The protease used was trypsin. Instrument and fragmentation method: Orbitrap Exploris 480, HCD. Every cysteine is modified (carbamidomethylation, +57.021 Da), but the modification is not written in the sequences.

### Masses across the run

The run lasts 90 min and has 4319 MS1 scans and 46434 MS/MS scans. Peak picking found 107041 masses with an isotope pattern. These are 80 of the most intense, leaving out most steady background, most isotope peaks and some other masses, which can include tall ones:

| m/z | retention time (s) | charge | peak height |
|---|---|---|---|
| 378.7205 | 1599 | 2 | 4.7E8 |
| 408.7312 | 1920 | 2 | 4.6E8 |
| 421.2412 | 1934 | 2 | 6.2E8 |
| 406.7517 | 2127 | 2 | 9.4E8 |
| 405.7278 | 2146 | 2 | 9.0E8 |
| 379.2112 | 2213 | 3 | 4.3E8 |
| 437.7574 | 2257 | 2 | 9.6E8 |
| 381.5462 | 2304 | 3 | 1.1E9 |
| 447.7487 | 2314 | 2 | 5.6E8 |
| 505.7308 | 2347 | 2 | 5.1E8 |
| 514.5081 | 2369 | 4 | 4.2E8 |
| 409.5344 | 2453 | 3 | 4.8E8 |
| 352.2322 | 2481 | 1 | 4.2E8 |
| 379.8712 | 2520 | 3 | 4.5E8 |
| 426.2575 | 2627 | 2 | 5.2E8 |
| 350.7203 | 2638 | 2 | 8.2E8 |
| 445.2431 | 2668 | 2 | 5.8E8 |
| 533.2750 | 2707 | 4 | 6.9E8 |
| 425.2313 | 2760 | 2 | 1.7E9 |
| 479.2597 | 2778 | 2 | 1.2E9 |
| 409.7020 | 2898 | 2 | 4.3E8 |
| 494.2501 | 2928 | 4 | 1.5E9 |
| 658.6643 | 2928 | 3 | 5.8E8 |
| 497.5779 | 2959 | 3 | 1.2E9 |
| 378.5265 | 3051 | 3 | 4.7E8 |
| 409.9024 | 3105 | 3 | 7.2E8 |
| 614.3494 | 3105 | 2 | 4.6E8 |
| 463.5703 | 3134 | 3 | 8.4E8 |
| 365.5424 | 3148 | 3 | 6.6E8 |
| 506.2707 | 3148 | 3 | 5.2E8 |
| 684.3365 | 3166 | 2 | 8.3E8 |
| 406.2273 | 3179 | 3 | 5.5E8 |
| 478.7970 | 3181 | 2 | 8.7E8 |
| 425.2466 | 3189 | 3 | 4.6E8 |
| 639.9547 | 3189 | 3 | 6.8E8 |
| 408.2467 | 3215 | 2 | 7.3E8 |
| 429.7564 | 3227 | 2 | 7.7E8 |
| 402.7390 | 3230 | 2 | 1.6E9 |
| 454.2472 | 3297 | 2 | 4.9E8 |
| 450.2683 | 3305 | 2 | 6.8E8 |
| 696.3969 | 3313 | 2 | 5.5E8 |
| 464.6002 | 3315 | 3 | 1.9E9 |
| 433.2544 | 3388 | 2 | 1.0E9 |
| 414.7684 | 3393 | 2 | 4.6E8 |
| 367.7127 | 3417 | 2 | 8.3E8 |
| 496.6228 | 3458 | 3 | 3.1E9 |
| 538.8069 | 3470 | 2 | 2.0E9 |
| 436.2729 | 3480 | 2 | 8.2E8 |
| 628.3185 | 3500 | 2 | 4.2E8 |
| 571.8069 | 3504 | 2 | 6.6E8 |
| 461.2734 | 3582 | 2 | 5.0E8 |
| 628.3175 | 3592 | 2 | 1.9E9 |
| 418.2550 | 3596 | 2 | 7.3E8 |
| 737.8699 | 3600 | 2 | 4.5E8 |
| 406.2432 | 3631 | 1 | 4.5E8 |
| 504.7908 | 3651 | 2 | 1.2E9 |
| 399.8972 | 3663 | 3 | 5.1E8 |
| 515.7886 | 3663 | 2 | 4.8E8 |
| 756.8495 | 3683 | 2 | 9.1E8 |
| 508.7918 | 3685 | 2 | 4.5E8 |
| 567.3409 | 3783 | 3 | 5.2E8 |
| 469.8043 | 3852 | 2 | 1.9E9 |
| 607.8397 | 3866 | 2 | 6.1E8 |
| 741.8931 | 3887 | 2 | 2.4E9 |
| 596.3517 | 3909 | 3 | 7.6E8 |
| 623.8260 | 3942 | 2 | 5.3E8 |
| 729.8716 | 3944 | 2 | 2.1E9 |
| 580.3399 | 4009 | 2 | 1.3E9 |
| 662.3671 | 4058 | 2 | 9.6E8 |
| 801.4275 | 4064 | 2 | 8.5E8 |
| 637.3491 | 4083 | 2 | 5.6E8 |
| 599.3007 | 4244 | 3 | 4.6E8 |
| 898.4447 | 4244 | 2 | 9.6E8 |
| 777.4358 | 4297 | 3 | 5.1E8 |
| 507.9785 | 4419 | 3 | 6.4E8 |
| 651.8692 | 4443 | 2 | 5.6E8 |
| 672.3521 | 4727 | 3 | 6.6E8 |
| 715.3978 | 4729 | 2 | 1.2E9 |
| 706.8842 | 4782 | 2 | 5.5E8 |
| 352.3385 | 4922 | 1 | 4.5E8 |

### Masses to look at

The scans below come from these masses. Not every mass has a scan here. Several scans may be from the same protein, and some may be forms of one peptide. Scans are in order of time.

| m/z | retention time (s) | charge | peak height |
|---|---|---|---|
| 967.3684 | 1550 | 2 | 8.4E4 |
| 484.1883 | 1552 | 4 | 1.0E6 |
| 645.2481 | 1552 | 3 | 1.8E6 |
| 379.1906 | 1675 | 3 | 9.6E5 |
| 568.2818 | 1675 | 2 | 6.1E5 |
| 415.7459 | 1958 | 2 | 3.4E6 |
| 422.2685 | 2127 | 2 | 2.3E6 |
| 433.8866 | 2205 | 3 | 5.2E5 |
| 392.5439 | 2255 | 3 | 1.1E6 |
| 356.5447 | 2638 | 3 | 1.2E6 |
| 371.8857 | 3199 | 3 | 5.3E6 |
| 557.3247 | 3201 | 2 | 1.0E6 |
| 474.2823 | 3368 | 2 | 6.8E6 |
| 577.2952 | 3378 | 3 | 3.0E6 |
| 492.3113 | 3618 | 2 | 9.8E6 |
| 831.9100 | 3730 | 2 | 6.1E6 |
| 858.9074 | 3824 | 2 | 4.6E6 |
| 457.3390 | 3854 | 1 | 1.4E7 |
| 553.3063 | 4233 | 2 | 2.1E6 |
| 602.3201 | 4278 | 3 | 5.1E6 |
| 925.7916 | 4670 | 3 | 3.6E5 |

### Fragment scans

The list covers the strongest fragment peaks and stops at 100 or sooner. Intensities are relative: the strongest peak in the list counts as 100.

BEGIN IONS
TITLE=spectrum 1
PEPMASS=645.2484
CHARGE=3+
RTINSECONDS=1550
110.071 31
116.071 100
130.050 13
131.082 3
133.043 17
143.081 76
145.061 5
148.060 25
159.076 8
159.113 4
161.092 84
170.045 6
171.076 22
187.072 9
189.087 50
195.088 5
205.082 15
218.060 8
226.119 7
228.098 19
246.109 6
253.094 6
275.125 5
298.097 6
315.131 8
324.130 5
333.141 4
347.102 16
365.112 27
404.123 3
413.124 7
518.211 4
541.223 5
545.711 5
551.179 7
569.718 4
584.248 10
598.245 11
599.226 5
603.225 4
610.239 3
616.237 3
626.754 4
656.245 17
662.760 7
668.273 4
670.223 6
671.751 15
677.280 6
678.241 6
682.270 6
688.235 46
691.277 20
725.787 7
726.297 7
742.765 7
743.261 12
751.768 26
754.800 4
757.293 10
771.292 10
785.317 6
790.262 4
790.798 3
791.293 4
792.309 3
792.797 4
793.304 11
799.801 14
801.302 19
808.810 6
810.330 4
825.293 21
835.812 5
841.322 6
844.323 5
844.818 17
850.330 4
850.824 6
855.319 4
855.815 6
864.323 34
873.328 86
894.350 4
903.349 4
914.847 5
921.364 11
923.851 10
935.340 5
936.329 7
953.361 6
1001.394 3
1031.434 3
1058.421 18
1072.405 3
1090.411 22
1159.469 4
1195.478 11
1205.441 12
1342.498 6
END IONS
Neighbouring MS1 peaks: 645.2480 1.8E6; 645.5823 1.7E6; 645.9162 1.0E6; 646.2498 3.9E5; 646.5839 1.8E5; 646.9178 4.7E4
Fragment ions: 148.060 y1, 205.082 y2, 365.112 y3, 551.179 y5, 688.235 y6, 825.293 y7, 953.361 y8, 1090.411 y9, 545.711 y9++, 1205.441 y10, 603.225 y10++, 1342.498 y11, 671.751 y11++, 751.768 y12++, 801.302 y13++, 844.818 y14++, 873.328 y15++, 923.851 y16++, 616.237 y16+++, 189.087 b2, 246.109 b3, 333.141 b4, 844.323 b8, 785.317 b14++, 130.050 y1-H2O, 187.072 y2-H2O, 347.102 y3-H2O, 670.223 y6-H2O, 935.340 y8-H2O, 936.329 y8-NH3, 1072.405 y9-H2O, 742.765 y12-H2O++, 743.261 y12-NH3++, 835.812 y14-H2O++, 864.323 y15-H2O++, 914.847 y16-H2O++, 171.076 b2-H2O, 228.098 b3-H2O, 315.131 b4-H2O, 161.092 a2, 131.082 TG-CO internal, 145.061 GS internal, 159.076 TG internal, 195.088 HG internal, 218.060 CG internal, 253.094 HD internal, 275.125 HH internal, 298.097 CH internal, 324.130 HGE internal, 404.123 GECG internal, 413.124 CHD internal, 518.211 HDHQ internal, 110.071 Imm-H, 133.043 Imm-C(cam)
Peptide: STGSVCHDHQHHGECGE
Conf.: 99%

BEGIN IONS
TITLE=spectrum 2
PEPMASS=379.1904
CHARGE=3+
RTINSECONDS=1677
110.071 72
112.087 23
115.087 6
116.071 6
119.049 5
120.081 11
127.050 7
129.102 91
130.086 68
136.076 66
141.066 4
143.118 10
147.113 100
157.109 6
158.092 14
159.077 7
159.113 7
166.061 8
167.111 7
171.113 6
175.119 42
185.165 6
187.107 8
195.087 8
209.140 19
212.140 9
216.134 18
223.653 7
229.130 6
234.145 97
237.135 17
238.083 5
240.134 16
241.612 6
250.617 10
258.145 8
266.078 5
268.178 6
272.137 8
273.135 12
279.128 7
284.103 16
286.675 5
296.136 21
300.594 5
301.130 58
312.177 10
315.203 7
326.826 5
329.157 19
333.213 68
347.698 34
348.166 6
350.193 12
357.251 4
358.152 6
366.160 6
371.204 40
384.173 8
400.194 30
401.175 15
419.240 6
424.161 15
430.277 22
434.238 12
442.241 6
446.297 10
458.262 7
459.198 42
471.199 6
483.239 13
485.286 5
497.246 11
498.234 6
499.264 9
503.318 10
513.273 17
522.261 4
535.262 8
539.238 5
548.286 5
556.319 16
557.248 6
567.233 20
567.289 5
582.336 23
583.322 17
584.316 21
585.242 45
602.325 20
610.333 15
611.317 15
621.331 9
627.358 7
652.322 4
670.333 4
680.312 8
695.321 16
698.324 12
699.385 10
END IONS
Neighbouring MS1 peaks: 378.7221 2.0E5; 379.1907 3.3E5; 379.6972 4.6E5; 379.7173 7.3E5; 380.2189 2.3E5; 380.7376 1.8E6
Fragment ions: 147.113 y1, 301.130 b2, 250.617 b4++, 557.248 b5, 279.128 b5++, 670.333 b6, 400.194 b7++, 129.102 y1-H2O, 130.086 y1-NH3, 241.612 b4-H2O++, 539.238 b5-H2O, 652.322 b6-H2O, 273.135 a2, 110.071 Imm-H, 136.076 Imm-Y
Peptide: HYQAGIEGMK isolated at M+2
Conf.: 90%

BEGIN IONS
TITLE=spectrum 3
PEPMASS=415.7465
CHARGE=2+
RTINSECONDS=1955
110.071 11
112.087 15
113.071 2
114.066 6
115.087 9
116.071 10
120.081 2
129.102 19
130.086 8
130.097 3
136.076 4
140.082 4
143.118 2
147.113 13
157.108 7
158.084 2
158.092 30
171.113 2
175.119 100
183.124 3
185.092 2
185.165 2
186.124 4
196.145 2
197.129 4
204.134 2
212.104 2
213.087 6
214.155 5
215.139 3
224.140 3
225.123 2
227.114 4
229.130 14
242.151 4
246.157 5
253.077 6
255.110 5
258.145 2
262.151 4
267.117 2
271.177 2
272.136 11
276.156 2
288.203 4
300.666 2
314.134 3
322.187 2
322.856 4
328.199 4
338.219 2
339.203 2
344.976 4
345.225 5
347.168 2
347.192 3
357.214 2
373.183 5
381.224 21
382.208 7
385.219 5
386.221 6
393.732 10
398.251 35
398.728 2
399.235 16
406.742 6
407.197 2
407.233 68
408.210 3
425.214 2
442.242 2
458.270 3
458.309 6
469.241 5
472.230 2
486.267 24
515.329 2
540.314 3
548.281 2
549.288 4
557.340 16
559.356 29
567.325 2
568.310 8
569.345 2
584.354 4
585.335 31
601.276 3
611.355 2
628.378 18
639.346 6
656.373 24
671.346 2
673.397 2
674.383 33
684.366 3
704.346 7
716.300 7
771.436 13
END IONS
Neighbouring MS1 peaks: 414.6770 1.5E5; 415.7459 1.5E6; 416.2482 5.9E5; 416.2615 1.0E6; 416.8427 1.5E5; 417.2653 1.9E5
Fragment ions: 175.119 y1, 246.157 y2, 345.225 y3, 458.309 y4, 559.356 y5, 674.383 y6, 272.136 b2, 373.183 b3, 486.267 b4, 585.335 b5, 656.373 b6, 157.108 y1-H2O, 158.092 y1-NH3, 229.130 y2-NH3, 328.199 y3-NH3, 271.177 y5-H2O++, 255.110 b2-NH3, 469.241 b4-NH3, 567.325 b5-H2O, 568.310 b5-NH3, 639.346 b6-NH3, 458.270 a4, 557.340 a5, 628.378 a6, 406.742 precursor-H2O++, 407.233 precursor-NH3++, 143.118 VA-CO internal, 171.113 VA internal, 197.129 TL-H2O internal, 215.139 TL internal, 112.087 Imm-R-NH3
Peptide: RDTLVAR
Conf.: 99%

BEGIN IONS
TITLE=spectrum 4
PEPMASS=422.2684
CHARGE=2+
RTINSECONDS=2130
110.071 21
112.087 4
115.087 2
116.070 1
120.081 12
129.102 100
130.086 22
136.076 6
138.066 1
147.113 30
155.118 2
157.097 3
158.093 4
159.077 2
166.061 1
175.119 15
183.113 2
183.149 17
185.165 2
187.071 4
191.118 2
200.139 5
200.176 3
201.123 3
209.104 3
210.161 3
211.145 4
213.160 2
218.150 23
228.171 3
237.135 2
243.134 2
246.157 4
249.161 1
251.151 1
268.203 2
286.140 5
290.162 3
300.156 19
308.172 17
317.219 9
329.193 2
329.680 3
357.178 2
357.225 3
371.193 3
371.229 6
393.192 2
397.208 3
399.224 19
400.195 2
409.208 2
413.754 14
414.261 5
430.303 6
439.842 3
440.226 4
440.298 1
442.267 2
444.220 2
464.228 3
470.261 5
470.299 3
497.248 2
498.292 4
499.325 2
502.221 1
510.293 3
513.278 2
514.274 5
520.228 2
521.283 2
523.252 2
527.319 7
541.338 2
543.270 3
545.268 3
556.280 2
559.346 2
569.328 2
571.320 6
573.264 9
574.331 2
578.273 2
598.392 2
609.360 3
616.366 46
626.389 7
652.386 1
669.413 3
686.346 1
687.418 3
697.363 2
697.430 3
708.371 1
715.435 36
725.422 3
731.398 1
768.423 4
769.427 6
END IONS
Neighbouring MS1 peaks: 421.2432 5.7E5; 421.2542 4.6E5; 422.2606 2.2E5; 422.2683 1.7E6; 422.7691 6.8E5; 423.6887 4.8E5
Fragment ions: 147.113 y1, 218.150 y2, 317.219 y3, 430.303 y4, 559.346 y5, 616.366 y6, 715.435 y7, 228.171 b2, 527.319 b5, 626.389 b6, 697.430 b7, 129.102 y1-H2O, 130.086 y1-NH3, 200.139 y2-H2O, 201.123 y2-NH3, 541.338 y5-H2O, 210.161 b2-H2O, 211.145 b2-NH3, 397.208 b4-NH3, 510.293 b5-NH3, 609.360 b6-NH3, 200.176 a2, 499.325 a5, 598.392 a6, 413.754 precursor-NH3++, 286.140 VGE internal, 300.156 GEL internal, 399.224 VGEL internal
Peptide: KVGELVAK
Conf.: 99%
Probable co-eluting peptide: ASREELNAM[+15.9949]AR (3+), giving 159.077 b2, 175.119 y1, 246.157 y2, 393.192 y3, 444.220 b4, 464.228 y4, 573.264 b5, 578.273 y5, 686.346 b6

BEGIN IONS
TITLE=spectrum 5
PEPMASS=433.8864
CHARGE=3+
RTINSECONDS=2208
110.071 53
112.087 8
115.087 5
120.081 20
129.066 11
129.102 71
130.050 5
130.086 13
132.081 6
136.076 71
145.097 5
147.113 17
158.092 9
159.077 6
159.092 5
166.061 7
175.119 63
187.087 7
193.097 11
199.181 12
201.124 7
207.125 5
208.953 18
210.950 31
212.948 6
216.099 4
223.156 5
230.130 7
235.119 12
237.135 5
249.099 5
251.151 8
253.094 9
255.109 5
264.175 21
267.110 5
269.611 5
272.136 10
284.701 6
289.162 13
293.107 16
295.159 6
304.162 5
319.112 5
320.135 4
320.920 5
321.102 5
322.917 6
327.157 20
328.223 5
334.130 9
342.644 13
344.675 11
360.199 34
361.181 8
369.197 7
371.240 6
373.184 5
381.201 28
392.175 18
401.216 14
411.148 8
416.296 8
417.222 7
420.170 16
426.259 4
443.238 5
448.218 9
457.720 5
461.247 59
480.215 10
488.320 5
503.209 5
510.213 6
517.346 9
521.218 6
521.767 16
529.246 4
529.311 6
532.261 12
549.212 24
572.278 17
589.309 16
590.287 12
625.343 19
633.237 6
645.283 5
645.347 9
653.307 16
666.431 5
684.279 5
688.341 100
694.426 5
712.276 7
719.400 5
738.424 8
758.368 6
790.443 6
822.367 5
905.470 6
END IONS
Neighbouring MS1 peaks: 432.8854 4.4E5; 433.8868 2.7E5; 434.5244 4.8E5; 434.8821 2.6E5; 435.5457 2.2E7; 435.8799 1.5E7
Fragment ions: 147.113 y1, 416.296 y3, 517.346 y4, 719.400 y6, 790.443 y7, 905.470 y8, 521.767 y9++, 510.213 b4, 129.102 y1-H2O, 130.086 y1-NH3, 230.130 a2, 110.071 Imm-H, 112.087 Imm-R-NH3, 159.092 Imm-W
Peptide: AWHDASDTIRK
Conf.: 90%

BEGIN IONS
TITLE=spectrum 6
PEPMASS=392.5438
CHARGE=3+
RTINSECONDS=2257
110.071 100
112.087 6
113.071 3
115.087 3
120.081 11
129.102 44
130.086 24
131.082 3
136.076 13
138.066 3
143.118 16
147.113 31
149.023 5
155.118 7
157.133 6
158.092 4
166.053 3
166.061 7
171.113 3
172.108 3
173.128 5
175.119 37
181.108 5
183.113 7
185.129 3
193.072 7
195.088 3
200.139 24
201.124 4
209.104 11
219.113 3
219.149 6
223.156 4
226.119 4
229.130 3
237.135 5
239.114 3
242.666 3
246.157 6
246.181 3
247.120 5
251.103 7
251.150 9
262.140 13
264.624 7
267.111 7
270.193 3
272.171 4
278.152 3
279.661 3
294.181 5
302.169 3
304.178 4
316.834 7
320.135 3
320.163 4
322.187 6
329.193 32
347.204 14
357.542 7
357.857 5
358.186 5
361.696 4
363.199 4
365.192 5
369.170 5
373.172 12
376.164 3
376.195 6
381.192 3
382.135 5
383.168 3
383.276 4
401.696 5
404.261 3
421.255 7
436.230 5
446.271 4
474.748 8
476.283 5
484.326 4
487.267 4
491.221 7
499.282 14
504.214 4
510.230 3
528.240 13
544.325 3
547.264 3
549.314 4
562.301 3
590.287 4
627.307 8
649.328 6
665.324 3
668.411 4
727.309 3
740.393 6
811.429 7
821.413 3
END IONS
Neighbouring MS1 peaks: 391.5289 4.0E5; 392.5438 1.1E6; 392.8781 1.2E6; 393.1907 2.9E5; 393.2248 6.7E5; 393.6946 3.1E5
Fragment ions: 147.113 y1, 262.140 y2, 528.240 y4, 264.624 y4++, 627.307 y5, 740.393 y6, 811.429 y7, 474.748 y8++, 316.834 y8+++, 365.192 b3, 436.230 b4, 549.314 b5, 129.102 y1-H2O, 130.086 y1-NH3, 373.172 y3-H2O, 510.230 y4-H2O, 361.696 y6-H2O++, 200.139 a2, 322.187 LHA internal, 382.135 HED internal, 421.255 HALV internal, 110.071 Imm-H
Peptide: NLHALVHEDK
Conf.: 99%

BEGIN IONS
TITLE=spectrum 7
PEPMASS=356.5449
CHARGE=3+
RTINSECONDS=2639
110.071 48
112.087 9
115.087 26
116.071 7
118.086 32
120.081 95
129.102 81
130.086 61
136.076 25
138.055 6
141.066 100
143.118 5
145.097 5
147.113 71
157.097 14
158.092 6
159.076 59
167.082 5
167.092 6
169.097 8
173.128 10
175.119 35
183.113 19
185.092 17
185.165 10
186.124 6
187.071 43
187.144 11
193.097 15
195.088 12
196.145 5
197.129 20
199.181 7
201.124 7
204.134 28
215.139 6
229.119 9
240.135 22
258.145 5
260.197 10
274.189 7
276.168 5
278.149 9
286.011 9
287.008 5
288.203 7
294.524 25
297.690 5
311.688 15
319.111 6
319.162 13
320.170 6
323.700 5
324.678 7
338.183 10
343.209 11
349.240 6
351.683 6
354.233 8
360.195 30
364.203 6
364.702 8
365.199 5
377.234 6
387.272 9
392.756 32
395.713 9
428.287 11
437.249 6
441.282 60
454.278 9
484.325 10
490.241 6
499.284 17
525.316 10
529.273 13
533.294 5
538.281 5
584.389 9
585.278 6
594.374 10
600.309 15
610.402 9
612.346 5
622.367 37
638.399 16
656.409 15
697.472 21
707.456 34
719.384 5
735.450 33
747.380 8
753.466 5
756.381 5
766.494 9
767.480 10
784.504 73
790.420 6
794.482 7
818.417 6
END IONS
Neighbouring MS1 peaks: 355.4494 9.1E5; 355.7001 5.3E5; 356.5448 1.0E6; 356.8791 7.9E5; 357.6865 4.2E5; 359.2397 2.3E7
Fragment ions: 147.113 y1, 260.197 y2, 428.287 y4, 584.389 y5, 697.472 y6, 349.240 y6++, 784.504 y7, 392.756 y7++, 441.282 y8++, 294.524 y8+++, 187.071 b2, 129.102 y1-H2O, 130.086 y1-NH3, 766.494 y7-H2O, 767.480 y7-NH3, 719.384 b7-H2O, 360.195 b7-H2O++, 790.420 b8-H2O, 395.713 b8-H2O++, 159.076 a2, 454.278 PSLR internal, 622.367 PSLRPA internal, 112.087 Imm-R-NH3
Peptide: ADPSLRPALK
Conf.: 99%

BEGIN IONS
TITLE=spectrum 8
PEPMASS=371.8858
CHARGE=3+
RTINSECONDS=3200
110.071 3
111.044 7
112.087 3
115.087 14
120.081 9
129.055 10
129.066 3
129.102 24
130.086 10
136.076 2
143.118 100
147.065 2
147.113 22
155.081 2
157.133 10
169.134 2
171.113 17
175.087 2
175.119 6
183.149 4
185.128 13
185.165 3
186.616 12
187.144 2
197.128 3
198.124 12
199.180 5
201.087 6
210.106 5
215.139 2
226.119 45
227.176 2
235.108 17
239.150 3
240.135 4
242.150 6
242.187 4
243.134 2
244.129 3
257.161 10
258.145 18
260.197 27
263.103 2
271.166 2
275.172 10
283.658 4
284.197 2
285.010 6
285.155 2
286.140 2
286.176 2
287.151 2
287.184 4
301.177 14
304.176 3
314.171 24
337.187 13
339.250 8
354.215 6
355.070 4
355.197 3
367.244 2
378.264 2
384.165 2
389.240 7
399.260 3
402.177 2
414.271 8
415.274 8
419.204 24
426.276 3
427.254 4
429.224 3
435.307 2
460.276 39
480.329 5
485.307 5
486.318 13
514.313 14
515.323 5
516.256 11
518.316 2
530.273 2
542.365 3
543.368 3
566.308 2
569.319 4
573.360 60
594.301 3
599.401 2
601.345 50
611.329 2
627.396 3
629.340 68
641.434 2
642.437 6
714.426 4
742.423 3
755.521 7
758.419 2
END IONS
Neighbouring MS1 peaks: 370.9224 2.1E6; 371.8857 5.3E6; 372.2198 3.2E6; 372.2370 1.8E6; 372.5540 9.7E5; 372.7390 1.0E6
Fragment ions: 147.113 y1, 275.172 y2, 186.616 y3++, 485.307 y4, 426.276 y7++, 263.103 b2, 419.204 b3, 210.106 b3++, 516.256 b4, 629.340 b5, 742.423 b6, 129.102 y1-H2O, 130.086 y1-NH3, 257.161 y2-H2O, 258.145 y2-NH3, 354.215 y3-H2O, 355.197 y3-NH3, 402.177 b3-NH3, 611.329 b5-H2O, 235.108 a2, 601.345 a5, 714.426 a6, 367.244 RPI internal, 480.329 RPII internal, 514.313 FRPI internal, 112.087 Imm-R-NH3, 120.081 Imm-F
Peptide: DFRPIIPQK
Conf.: 99%

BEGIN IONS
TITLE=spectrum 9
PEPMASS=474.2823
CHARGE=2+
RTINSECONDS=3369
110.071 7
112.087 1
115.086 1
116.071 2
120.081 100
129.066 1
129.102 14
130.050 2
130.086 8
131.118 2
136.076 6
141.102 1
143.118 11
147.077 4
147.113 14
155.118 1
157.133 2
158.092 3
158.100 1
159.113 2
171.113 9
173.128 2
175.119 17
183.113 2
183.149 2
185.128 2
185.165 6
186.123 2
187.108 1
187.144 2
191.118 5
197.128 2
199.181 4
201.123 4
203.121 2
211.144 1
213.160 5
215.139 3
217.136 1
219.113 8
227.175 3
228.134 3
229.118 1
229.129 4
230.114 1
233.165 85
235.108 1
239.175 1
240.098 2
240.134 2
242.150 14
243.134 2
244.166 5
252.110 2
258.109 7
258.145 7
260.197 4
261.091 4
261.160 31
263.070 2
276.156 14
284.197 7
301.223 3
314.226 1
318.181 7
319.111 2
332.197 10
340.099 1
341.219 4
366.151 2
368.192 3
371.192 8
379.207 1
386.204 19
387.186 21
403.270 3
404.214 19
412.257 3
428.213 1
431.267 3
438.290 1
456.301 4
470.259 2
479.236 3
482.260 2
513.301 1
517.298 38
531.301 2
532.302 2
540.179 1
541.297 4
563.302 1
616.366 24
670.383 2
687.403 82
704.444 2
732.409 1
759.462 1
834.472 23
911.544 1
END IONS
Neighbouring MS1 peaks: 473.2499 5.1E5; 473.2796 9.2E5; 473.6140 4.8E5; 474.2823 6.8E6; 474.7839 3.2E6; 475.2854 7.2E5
Fragment ions: 147.113 y1, 276.156 y2, 404.214 y3, 517.298 y4, 616.366 y5, 687.403 y6, 834.472 y7, 261.160 b2, 332.197 b3, 431.267 b4, 129.102 y1-H2O, 130.086 y1-NH3, 258.145 y2-H2O, 386.204 y3-H2O, 387.186 y3-NH3, 670.383 y6-NH3, 233.165 a2, 403.270 a4, 143.118 AV-CO internal, 171.113 AV internal, 185.165 VI-CO internal, 191.118 FA-CO internal, 213.160 VI internal, 219.113 FA internal, 230.114 QE-CO internal, 240.098 QE-H2O internal, 242.150 IQ internal, 258.109 QE internal, 284.197 AVI internal, 318.181 FAV internal, 341.219 VIQ internal, 371.192 IQE internal, 412.257 AVIQ internal, 470.259 VIQE internal, 120.081 Imm-F
Peptide: LFAVIQEK
Conf.: 99%

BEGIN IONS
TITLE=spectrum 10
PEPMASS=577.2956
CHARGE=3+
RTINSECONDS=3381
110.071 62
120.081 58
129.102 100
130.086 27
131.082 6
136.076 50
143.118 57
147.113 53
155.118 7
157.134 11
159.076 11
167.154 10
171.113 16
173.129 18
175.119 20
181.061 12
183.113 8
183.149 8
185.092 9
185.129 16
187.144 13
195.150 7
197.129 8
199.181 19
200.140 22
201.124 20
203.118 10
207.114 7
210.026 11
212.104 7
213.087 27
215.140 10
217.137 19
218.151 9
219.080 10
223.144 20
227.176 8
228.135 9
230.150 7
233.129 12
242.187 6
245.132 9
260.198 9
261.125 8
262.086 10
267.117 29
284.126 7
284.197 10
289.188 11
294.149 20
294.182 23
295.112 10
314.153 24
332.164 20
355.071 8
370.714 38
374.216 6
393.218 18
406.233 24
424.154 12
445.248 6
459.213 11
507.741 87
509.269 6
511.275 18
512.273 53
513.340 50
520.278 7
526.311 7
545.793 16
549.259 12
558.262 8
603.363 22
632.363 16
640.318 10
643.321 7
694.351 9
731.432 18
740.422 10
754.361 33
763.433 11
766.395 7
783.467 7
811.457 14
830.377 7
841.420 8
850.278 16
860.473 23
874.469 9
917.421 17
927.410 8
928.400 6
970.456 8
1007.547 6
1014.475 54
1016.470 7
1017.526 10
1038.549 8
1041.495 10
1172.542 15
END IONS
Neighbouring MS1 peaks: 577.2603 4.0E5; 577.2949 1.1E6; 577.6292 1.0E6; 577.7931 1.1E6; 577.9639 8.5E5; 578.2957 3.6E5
Fragment ions: 175.119 y1, 374.216 y3, 511.275 y4, 640.318 y5, 754.361 y6, 917.421 y7, 459.213 y7++, 1014.475 y8, 507.741 y8++, 558.262 y9++, 1172.542 y10, 643.321 y11++, 201.124 b2, 811.457 b8, 549.259 y9-H2O++, 183.113 b2-H2O, 173.129 a2, 783.467 a8, 284.197 LIG internal, 110.071 Imm-H, 136.076 Imm-Y
Peptide: LSELIGTPYNEHQAR isolated at M+2
Conf.: 99%

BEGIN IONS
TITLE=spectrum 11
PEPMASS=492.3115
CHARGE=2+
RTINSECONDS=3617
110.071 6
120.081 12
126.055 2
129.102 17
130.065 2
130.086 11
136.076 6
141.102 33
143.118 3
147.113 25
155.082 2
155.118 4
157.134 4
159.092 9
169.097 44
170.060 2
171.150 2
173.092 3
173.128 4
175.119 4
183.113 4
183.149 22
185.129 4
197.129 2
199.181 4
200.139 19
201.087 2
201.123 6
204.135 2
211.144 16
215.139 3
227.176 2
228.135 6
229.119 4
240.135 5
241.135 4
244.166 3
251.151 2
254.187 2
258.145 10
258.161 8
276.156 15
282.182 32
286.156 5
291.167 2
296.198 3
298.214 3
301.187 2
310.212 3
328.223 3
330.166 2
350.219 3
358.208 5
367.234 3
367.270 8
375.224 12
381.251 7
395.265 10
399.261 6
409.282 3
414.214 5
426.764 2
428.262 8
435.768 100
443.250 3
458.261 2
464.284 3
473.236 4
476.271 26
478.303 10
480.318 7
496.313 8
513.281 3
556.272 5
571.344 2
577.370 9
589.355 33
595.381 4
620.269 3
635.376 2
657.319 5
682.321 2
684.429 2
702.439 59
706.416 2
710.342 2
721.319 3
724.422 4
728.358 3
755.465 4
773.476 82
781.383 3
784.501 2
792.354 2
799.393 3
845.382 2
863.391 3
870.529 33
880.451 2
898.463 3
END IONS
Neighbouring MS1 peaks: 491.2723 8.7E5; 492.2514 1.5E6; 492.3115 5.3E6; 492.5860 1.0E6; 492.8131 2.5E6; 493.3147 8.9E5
Fragment ions: 147.113 y1, 276.156 y2, 375.224 y3, 476.271 y4, 589.355 y5, 702.439 y6, 773.476 y7, 870.529 y8, 435.768 y8++, 211.144 b2, 282.182 b3, 395.265 b4, 129.102 y1-H2O, 130.086 y1-NH3, 258.145 y2-H2O, 458.261 y4-H2O, 571.344 y5-H2O, 684.429 y6-H2O, 755.465 y7-H2O, 426.764 y8-H2O++, 183.149 a2, 254.187 a3, 367.270 a4, 141.102 PA-CO internal, 157.134 AL-CO internal, 169.097 PA internal, 173.128 TV-CO internal, 183.113 TV-H2O internal, 185.129 AL internal, 197.129 LT-H2O internal, 199.181 LL-CO internal, 201.123 TV internal, 215.139 LT internal, 227.176 LL internal, 229.119 VE internal, 298.214 ALL internal, 310.212 LLT-H2O internal, 328.223 LLT internal, 330.166 TVE internal, 399.261 ALLT internal, 443.250 LTVE internal, 496.313 PALLT internal, 595.381 PALLTV internal
Peptide: LPALLTVEK
Conf.: 99%

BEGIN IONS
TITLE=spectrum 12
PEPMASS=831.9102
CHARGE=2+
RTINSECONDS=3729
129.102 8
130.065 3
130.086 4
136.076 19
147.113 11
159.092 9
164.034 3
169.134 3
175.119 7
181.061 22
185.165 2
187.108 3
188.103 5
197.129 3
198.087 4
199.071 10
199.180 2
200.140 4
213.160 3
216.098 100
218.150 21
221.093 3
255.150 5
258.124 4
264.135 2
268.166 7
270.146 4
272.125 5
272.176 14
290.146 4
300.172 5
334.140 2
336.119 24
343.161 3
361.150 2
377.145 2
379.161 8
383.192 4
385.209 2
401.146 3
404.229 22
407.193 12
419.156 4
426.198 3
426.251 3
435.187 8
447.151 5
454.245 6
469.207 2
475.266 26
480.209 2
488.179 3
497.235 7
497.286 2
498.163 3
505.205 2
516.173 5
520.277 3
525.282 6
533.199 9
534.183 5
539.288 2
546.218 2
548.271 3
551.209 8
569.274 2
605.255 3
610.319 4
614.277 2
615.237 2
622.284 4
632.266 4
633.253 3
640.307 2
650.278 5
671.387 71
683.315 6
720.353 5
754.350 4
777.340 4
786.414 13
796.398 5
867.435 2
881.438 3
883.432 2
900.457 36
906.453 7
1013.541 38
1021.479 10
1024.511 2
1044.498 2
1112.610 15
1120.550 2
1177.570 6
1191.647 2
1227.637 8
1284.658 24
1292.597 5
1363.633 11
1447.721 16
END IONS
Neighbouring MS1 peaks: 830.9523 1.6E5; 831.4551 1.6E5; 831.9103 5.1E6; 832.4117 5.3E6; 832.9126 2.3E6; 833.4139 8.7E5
Fragment ions: 147.113 y1, 218.150 y2, 404.229 y3, 475.266 y4, 671.387 y6, 786.414 y7, 900.457 y8, 1013.541 y9, 1112.610 y10, 1227.637 y11, 1284.658 y12, 1447.721 y13, 216.098 b2, 379.161 b3, 551.209 b5, 650.278 b6, 129.102 y1-H2O, 130.086 y1-NH3, 200.140 y2-H2O, 883.432 y8-NH3, 198.087 b2-H2O, 199.071 b2-NH3, 361.150 b3-H2O, 419.156 b4-NH3, 533.199 b5-H2O, 534.183 b5-NH3, 632.266 b6-H2O, 633.253 b6-NH3, 188.103 a2, 622.284 a6, 169.134 PV-CO internal, 185.165 VI-CO internal, 197.129 PV internal, 213.160 VI internal, 221.093 YG internal, 258.124 AW internal, 268.166 PVA internal, 272.125 GDV internal, 336.119 YGD internal, 343.161 IND internal, 383.192 DPVA internal, 385.209 GDVI internal, 426.198 NDPV internal, 435.187 YGDV internal, 454.245 PVAW internal, 525.282 PVAWA internal, 136.076 Imm-Y, 159.092 Imm-W
Peptide: SQYGDVINDPVAWAK
Conf.: 99%

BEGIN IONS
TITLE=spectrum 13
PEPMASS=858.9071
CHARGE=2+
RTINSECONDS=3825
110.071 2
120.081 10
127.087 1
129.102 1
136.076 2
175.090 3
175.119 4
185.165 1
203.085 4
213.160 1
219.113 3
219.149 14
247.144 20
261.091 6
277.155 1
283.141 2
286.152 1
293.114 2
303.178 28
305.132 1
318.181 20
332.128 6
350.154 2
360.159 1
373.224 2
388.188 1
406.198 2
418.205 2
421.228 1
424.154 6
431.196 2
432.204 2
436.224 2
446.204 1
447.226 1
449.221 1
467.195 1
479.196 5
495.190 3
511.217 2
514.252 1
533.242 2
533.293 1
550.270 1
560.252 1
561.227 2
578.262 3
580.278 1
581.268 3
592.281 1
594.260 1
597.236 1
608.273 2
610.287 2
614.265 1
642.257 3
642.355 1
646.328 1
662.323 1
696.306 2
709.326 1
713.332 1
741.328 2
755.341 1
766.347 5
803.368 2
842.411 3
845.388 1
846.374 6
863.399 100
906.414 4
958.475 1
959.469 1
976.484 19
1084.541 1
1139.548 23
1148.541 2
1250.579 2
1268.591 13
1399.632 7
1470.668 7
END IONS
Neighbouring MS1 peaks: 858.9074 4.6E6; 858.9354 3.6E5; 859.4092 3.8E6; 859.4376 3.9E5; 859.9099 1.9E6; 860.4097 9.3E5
Fragment ions: 175.119 y1, 303.178 y2, 418.205 y3, 581.268 y4, 709.326 y5, 766.347 y6, 863.399 y7, 432.204 y7++, 976.484 y8, 1139.548 y9, 1268.591 y10, 1399.632 y11, 1470.668 y12, 247.144 b2, 318.181 b3, 449.221 b4, 578.262 b5, 741.328 b6, 286.152 y2-NH3, 845.388 y7-H2O, 846.374 y7-NH3, 958.475 y8-H2O, 1250.579 y10-H2O, 560.252 b5-H2O, 219.149 a2, 421.228 a4, 550.270 a5, 713.332 a6, 175.090 AM-CO internal, 203.085 AM internal, 219.113 FA internal, 261.091 ME internal, 277.155 YL internal, 283.141 PGQ internal, 293.114 EY internal, 332.128 AME internal, 350.154 FAM internal, 388.188 EYL-H2O internal, 406.198 EYL internal, 424.154 MEY internal, 446.204 PGQY internal, 479.196 FAME internal, 495.190 AMEY internal, 561.227 PGQYD internal, 120.081 Imm-F, 136.076 Imm-Y
Peptide: VFAMEYLPGQYDQR
Conf.: 99%

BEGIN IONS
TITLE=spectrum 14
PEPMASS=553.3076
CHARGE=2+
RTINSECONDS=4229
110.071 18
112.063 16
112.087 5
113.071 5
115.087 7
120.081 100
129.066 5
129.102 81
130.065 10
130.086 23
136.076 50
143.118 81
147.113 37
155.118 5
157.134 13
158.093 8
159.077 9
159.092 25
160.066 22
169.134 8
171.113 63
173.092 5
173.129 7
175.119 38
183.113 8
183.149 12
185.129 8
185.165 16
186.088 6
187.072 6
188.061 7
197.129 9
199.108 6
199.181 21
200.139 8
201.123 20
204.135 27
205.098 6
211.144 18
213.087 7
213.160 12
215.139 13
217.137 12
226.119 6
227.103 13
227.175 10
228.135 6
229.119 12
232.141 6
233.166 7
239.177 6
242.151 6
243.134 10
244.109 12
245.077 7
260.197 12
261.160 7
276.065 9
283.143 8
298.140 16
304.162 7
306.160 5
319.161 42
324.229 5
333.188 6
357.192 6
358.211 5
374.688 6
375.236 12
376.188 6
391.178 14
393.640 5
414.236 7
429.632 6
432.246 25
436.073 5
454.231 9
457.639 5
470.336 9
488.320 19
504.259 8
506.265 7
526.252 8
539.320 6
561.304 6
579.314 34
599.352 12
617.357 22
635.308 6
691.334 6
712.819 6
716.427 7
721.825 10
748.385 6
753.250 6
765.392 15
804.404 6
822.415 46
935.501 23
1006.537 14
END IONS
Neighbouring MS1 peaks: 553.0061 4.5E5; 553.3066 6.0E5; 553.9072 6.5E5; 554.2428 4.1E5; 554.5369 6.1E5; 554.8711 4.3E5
Fragment ions: 147.113 y1, 204.135 y2, 319.161 y3, 432.246 y4, 579.314 y5, 765.392 y6, 822.415 y7, 935.501 y8, 1006.537 y9, 171.113 b2, 129.102 y1-H2O, 130.086 y1-NH3, 414.236 y4-H2O, 561.304 y5-H2O, 374.688 y6-NH3++, 804.404 y7-H2O, 143.118 a2, 242.151 ALG internal, 357.192 LGW internal, 376.188 FLD internal, 391.178 GWF internal, 504.259 LGWF internal, 120.081 Imm-F, 159.092 Imm-W
Peptide: VALGWFLDGK
Conf.: 99%

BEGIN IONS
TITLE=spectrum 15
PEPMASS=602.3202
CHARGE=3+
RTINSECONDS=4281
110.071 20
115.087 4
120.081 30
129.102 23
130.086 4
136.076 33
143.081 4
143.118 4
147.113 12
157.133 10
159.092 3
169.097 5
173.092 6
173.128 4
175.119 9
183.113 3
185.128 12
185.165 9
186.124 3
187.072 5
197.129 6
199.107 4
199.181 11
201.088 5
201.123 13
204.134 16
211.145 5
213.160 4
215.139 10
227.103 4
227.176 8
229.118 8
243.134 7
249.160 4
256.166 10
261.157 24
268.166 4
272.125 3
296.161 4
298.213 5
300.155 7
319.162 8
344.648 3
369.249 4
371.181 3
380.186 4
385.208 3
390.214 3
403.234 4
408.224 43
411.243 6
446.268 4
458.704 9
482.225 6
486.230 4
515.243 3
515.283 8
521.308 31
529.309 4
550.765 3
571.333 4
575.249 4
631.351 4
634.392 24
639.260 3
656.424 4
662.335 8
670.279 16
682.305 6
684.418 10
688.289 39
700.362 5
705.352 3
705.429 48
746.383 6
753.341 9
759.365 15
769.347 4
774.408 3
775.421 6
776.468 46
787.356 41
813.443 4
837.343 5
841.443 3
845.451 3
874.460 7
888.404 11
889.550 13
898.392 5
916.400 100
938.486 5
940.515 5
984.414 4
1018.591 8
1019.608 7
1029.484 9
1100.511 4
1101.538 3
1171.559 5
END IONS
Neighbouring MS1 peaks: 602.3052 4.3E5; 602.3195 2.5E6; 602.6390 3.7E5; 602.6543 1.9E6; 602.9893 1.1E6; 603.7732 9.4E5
Fragment ions: 147.113 y1, 204.134 y2, 261.157 y3, 408.224 y4, 521.308 y5, 634.392 y6, 705.429 y7, 776.468 y8, 889.550 y9, 1018.591 y10, 486.230 b4, 688.289 b6, 344.648 b6++, 787.356 b7, 916.400 b8, 458.704 b8++, 1029.484 b9, 515.243 b9++, 550.765 b10++, 1171.559 b11, 129.102 y1-H2O, 130.086 y1-NH3, 186.124 y2-H2O, 390.214 y4-H2O, 670.279 b6-H2O, 769.347 b7-H2O, 898.392 b8-H2O, 759.365 a7, 888.404 a8, 115.087 AA-CO internal, 143.081 AA internal, 157.133 IA-CO internal, 173.092 AE-CO internal, 185.128 IA internal, 199.181 IL-CO internal, 201.088 AE internal, 201.123 VE-CO internal, 215.139 EI-CO internal, 227.176 IL internal, 229.118 VE internal, 243.134 EI internal, 256.166 IAA internal, 298.213 AIL internal, 369.249 IAAI internal, 385.208 EIAA internal, 120.081 Imm-F
Peptide: ERAEDSVEIAAILFGGK
Conf.: 99%

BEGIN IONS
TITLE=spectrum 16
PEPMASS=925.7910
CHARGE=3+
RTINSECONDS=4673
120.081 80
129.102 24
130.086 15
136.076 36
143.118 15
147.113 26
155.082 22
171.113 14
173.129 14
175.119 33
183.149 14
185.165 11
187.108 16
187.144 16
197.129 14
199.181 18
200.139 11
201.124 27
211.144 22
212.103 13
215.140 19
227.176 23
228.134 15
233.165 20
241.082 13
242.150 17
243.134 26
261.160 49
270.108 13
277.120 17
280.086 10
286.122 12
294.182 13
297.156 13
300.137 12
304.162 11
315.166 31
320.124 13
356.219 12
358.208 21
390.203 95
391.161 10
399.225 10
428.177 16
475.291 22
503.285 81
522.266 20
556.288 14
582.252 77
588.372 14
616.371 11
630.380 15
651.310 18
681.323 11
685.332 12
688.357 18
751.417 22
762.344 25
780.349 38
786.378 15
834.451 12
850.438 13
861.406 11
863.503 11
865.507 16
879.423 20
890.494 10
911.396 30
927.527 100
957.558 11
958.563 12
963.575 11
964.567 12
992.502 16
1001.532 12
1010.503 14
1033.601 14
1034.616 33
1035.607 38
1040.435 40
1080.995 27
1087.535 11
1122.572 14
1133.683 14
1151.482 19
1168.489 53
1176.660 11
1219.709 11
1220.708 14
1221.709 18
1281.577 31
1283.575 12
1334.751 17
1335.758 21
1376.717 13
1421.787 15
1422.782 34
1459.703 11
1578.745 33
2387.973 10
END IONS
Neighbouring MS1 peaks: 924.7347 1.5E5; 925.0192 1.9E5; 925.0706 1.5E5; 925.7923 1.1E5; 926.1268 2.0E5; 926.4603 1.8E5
Fragment ions: 175.119 y1, 304.162 y2, 522.266 y4, 651.310 y5, 780.349 y6, 911.396 y7, 1040.435 y8, 1168.489 y9, 1281.577 y10, 1578.745 y13, 261.160 b2, 390.203 b3, 503.285 b4, 616.371 b5, 762.344 y6-H2O, 233.165 a2, 475.291 a4, 588.372 a5, 356.219 ELI internal, 428.177 PNTD internal, 582.252 PGPNTD internal, 120.081 Imm-F
Peptide: LFELIPGPNTDPTVIQEMEEFAER
Conf.: 99%

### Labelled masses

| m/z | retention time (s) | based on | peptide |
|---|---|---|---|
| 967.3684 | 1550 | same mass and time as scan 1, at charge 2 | STGSVCHDHQHHGECGE |
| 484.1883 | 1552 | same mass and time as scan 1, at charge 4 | STGSVCHDHQHHGECGE |
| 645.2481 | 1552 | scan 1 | STGSVCHDHQHHGECGE |
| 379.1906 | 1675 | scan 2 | HYQAGIEGMK isolated at M+2 |
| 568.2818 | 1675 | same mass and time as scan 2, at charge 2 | HYQAGIEGMK isolated at M+2 |
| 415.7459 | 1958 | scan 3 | RDTLVAR |
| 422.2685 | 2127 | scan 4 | KVGELVAK |
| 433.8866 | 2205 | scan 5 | AWHDASDTIRK |
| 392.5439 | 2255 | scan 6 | NLHALVHEDK |
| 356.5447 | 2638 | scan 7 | ADPSLRPALK |
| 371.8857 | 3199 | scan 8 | DFRPIIPQK |
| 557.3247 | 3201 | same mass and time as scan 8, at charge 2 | DFRPIIPQK |
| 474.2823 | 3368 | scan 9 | LFAVIQEK |
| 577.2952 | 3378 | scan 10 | LSELIGTPYNEHQAR isolated at M+2 |
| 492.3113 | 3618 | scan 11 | LPALLTVEK |
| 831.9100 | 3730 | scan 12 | SQYGDVINDPVAWAK |
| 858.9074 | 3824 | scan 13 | VFAMEYLPGQYDQR |
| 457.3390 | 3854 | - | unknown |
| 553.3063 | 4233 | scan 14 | VALGWFLDGK |
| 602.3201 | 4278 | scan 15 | ERAEDSVEIAAILFGGK |
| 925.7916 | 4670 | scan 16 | LFELIPGPNTDPTVIQEMEEFAER |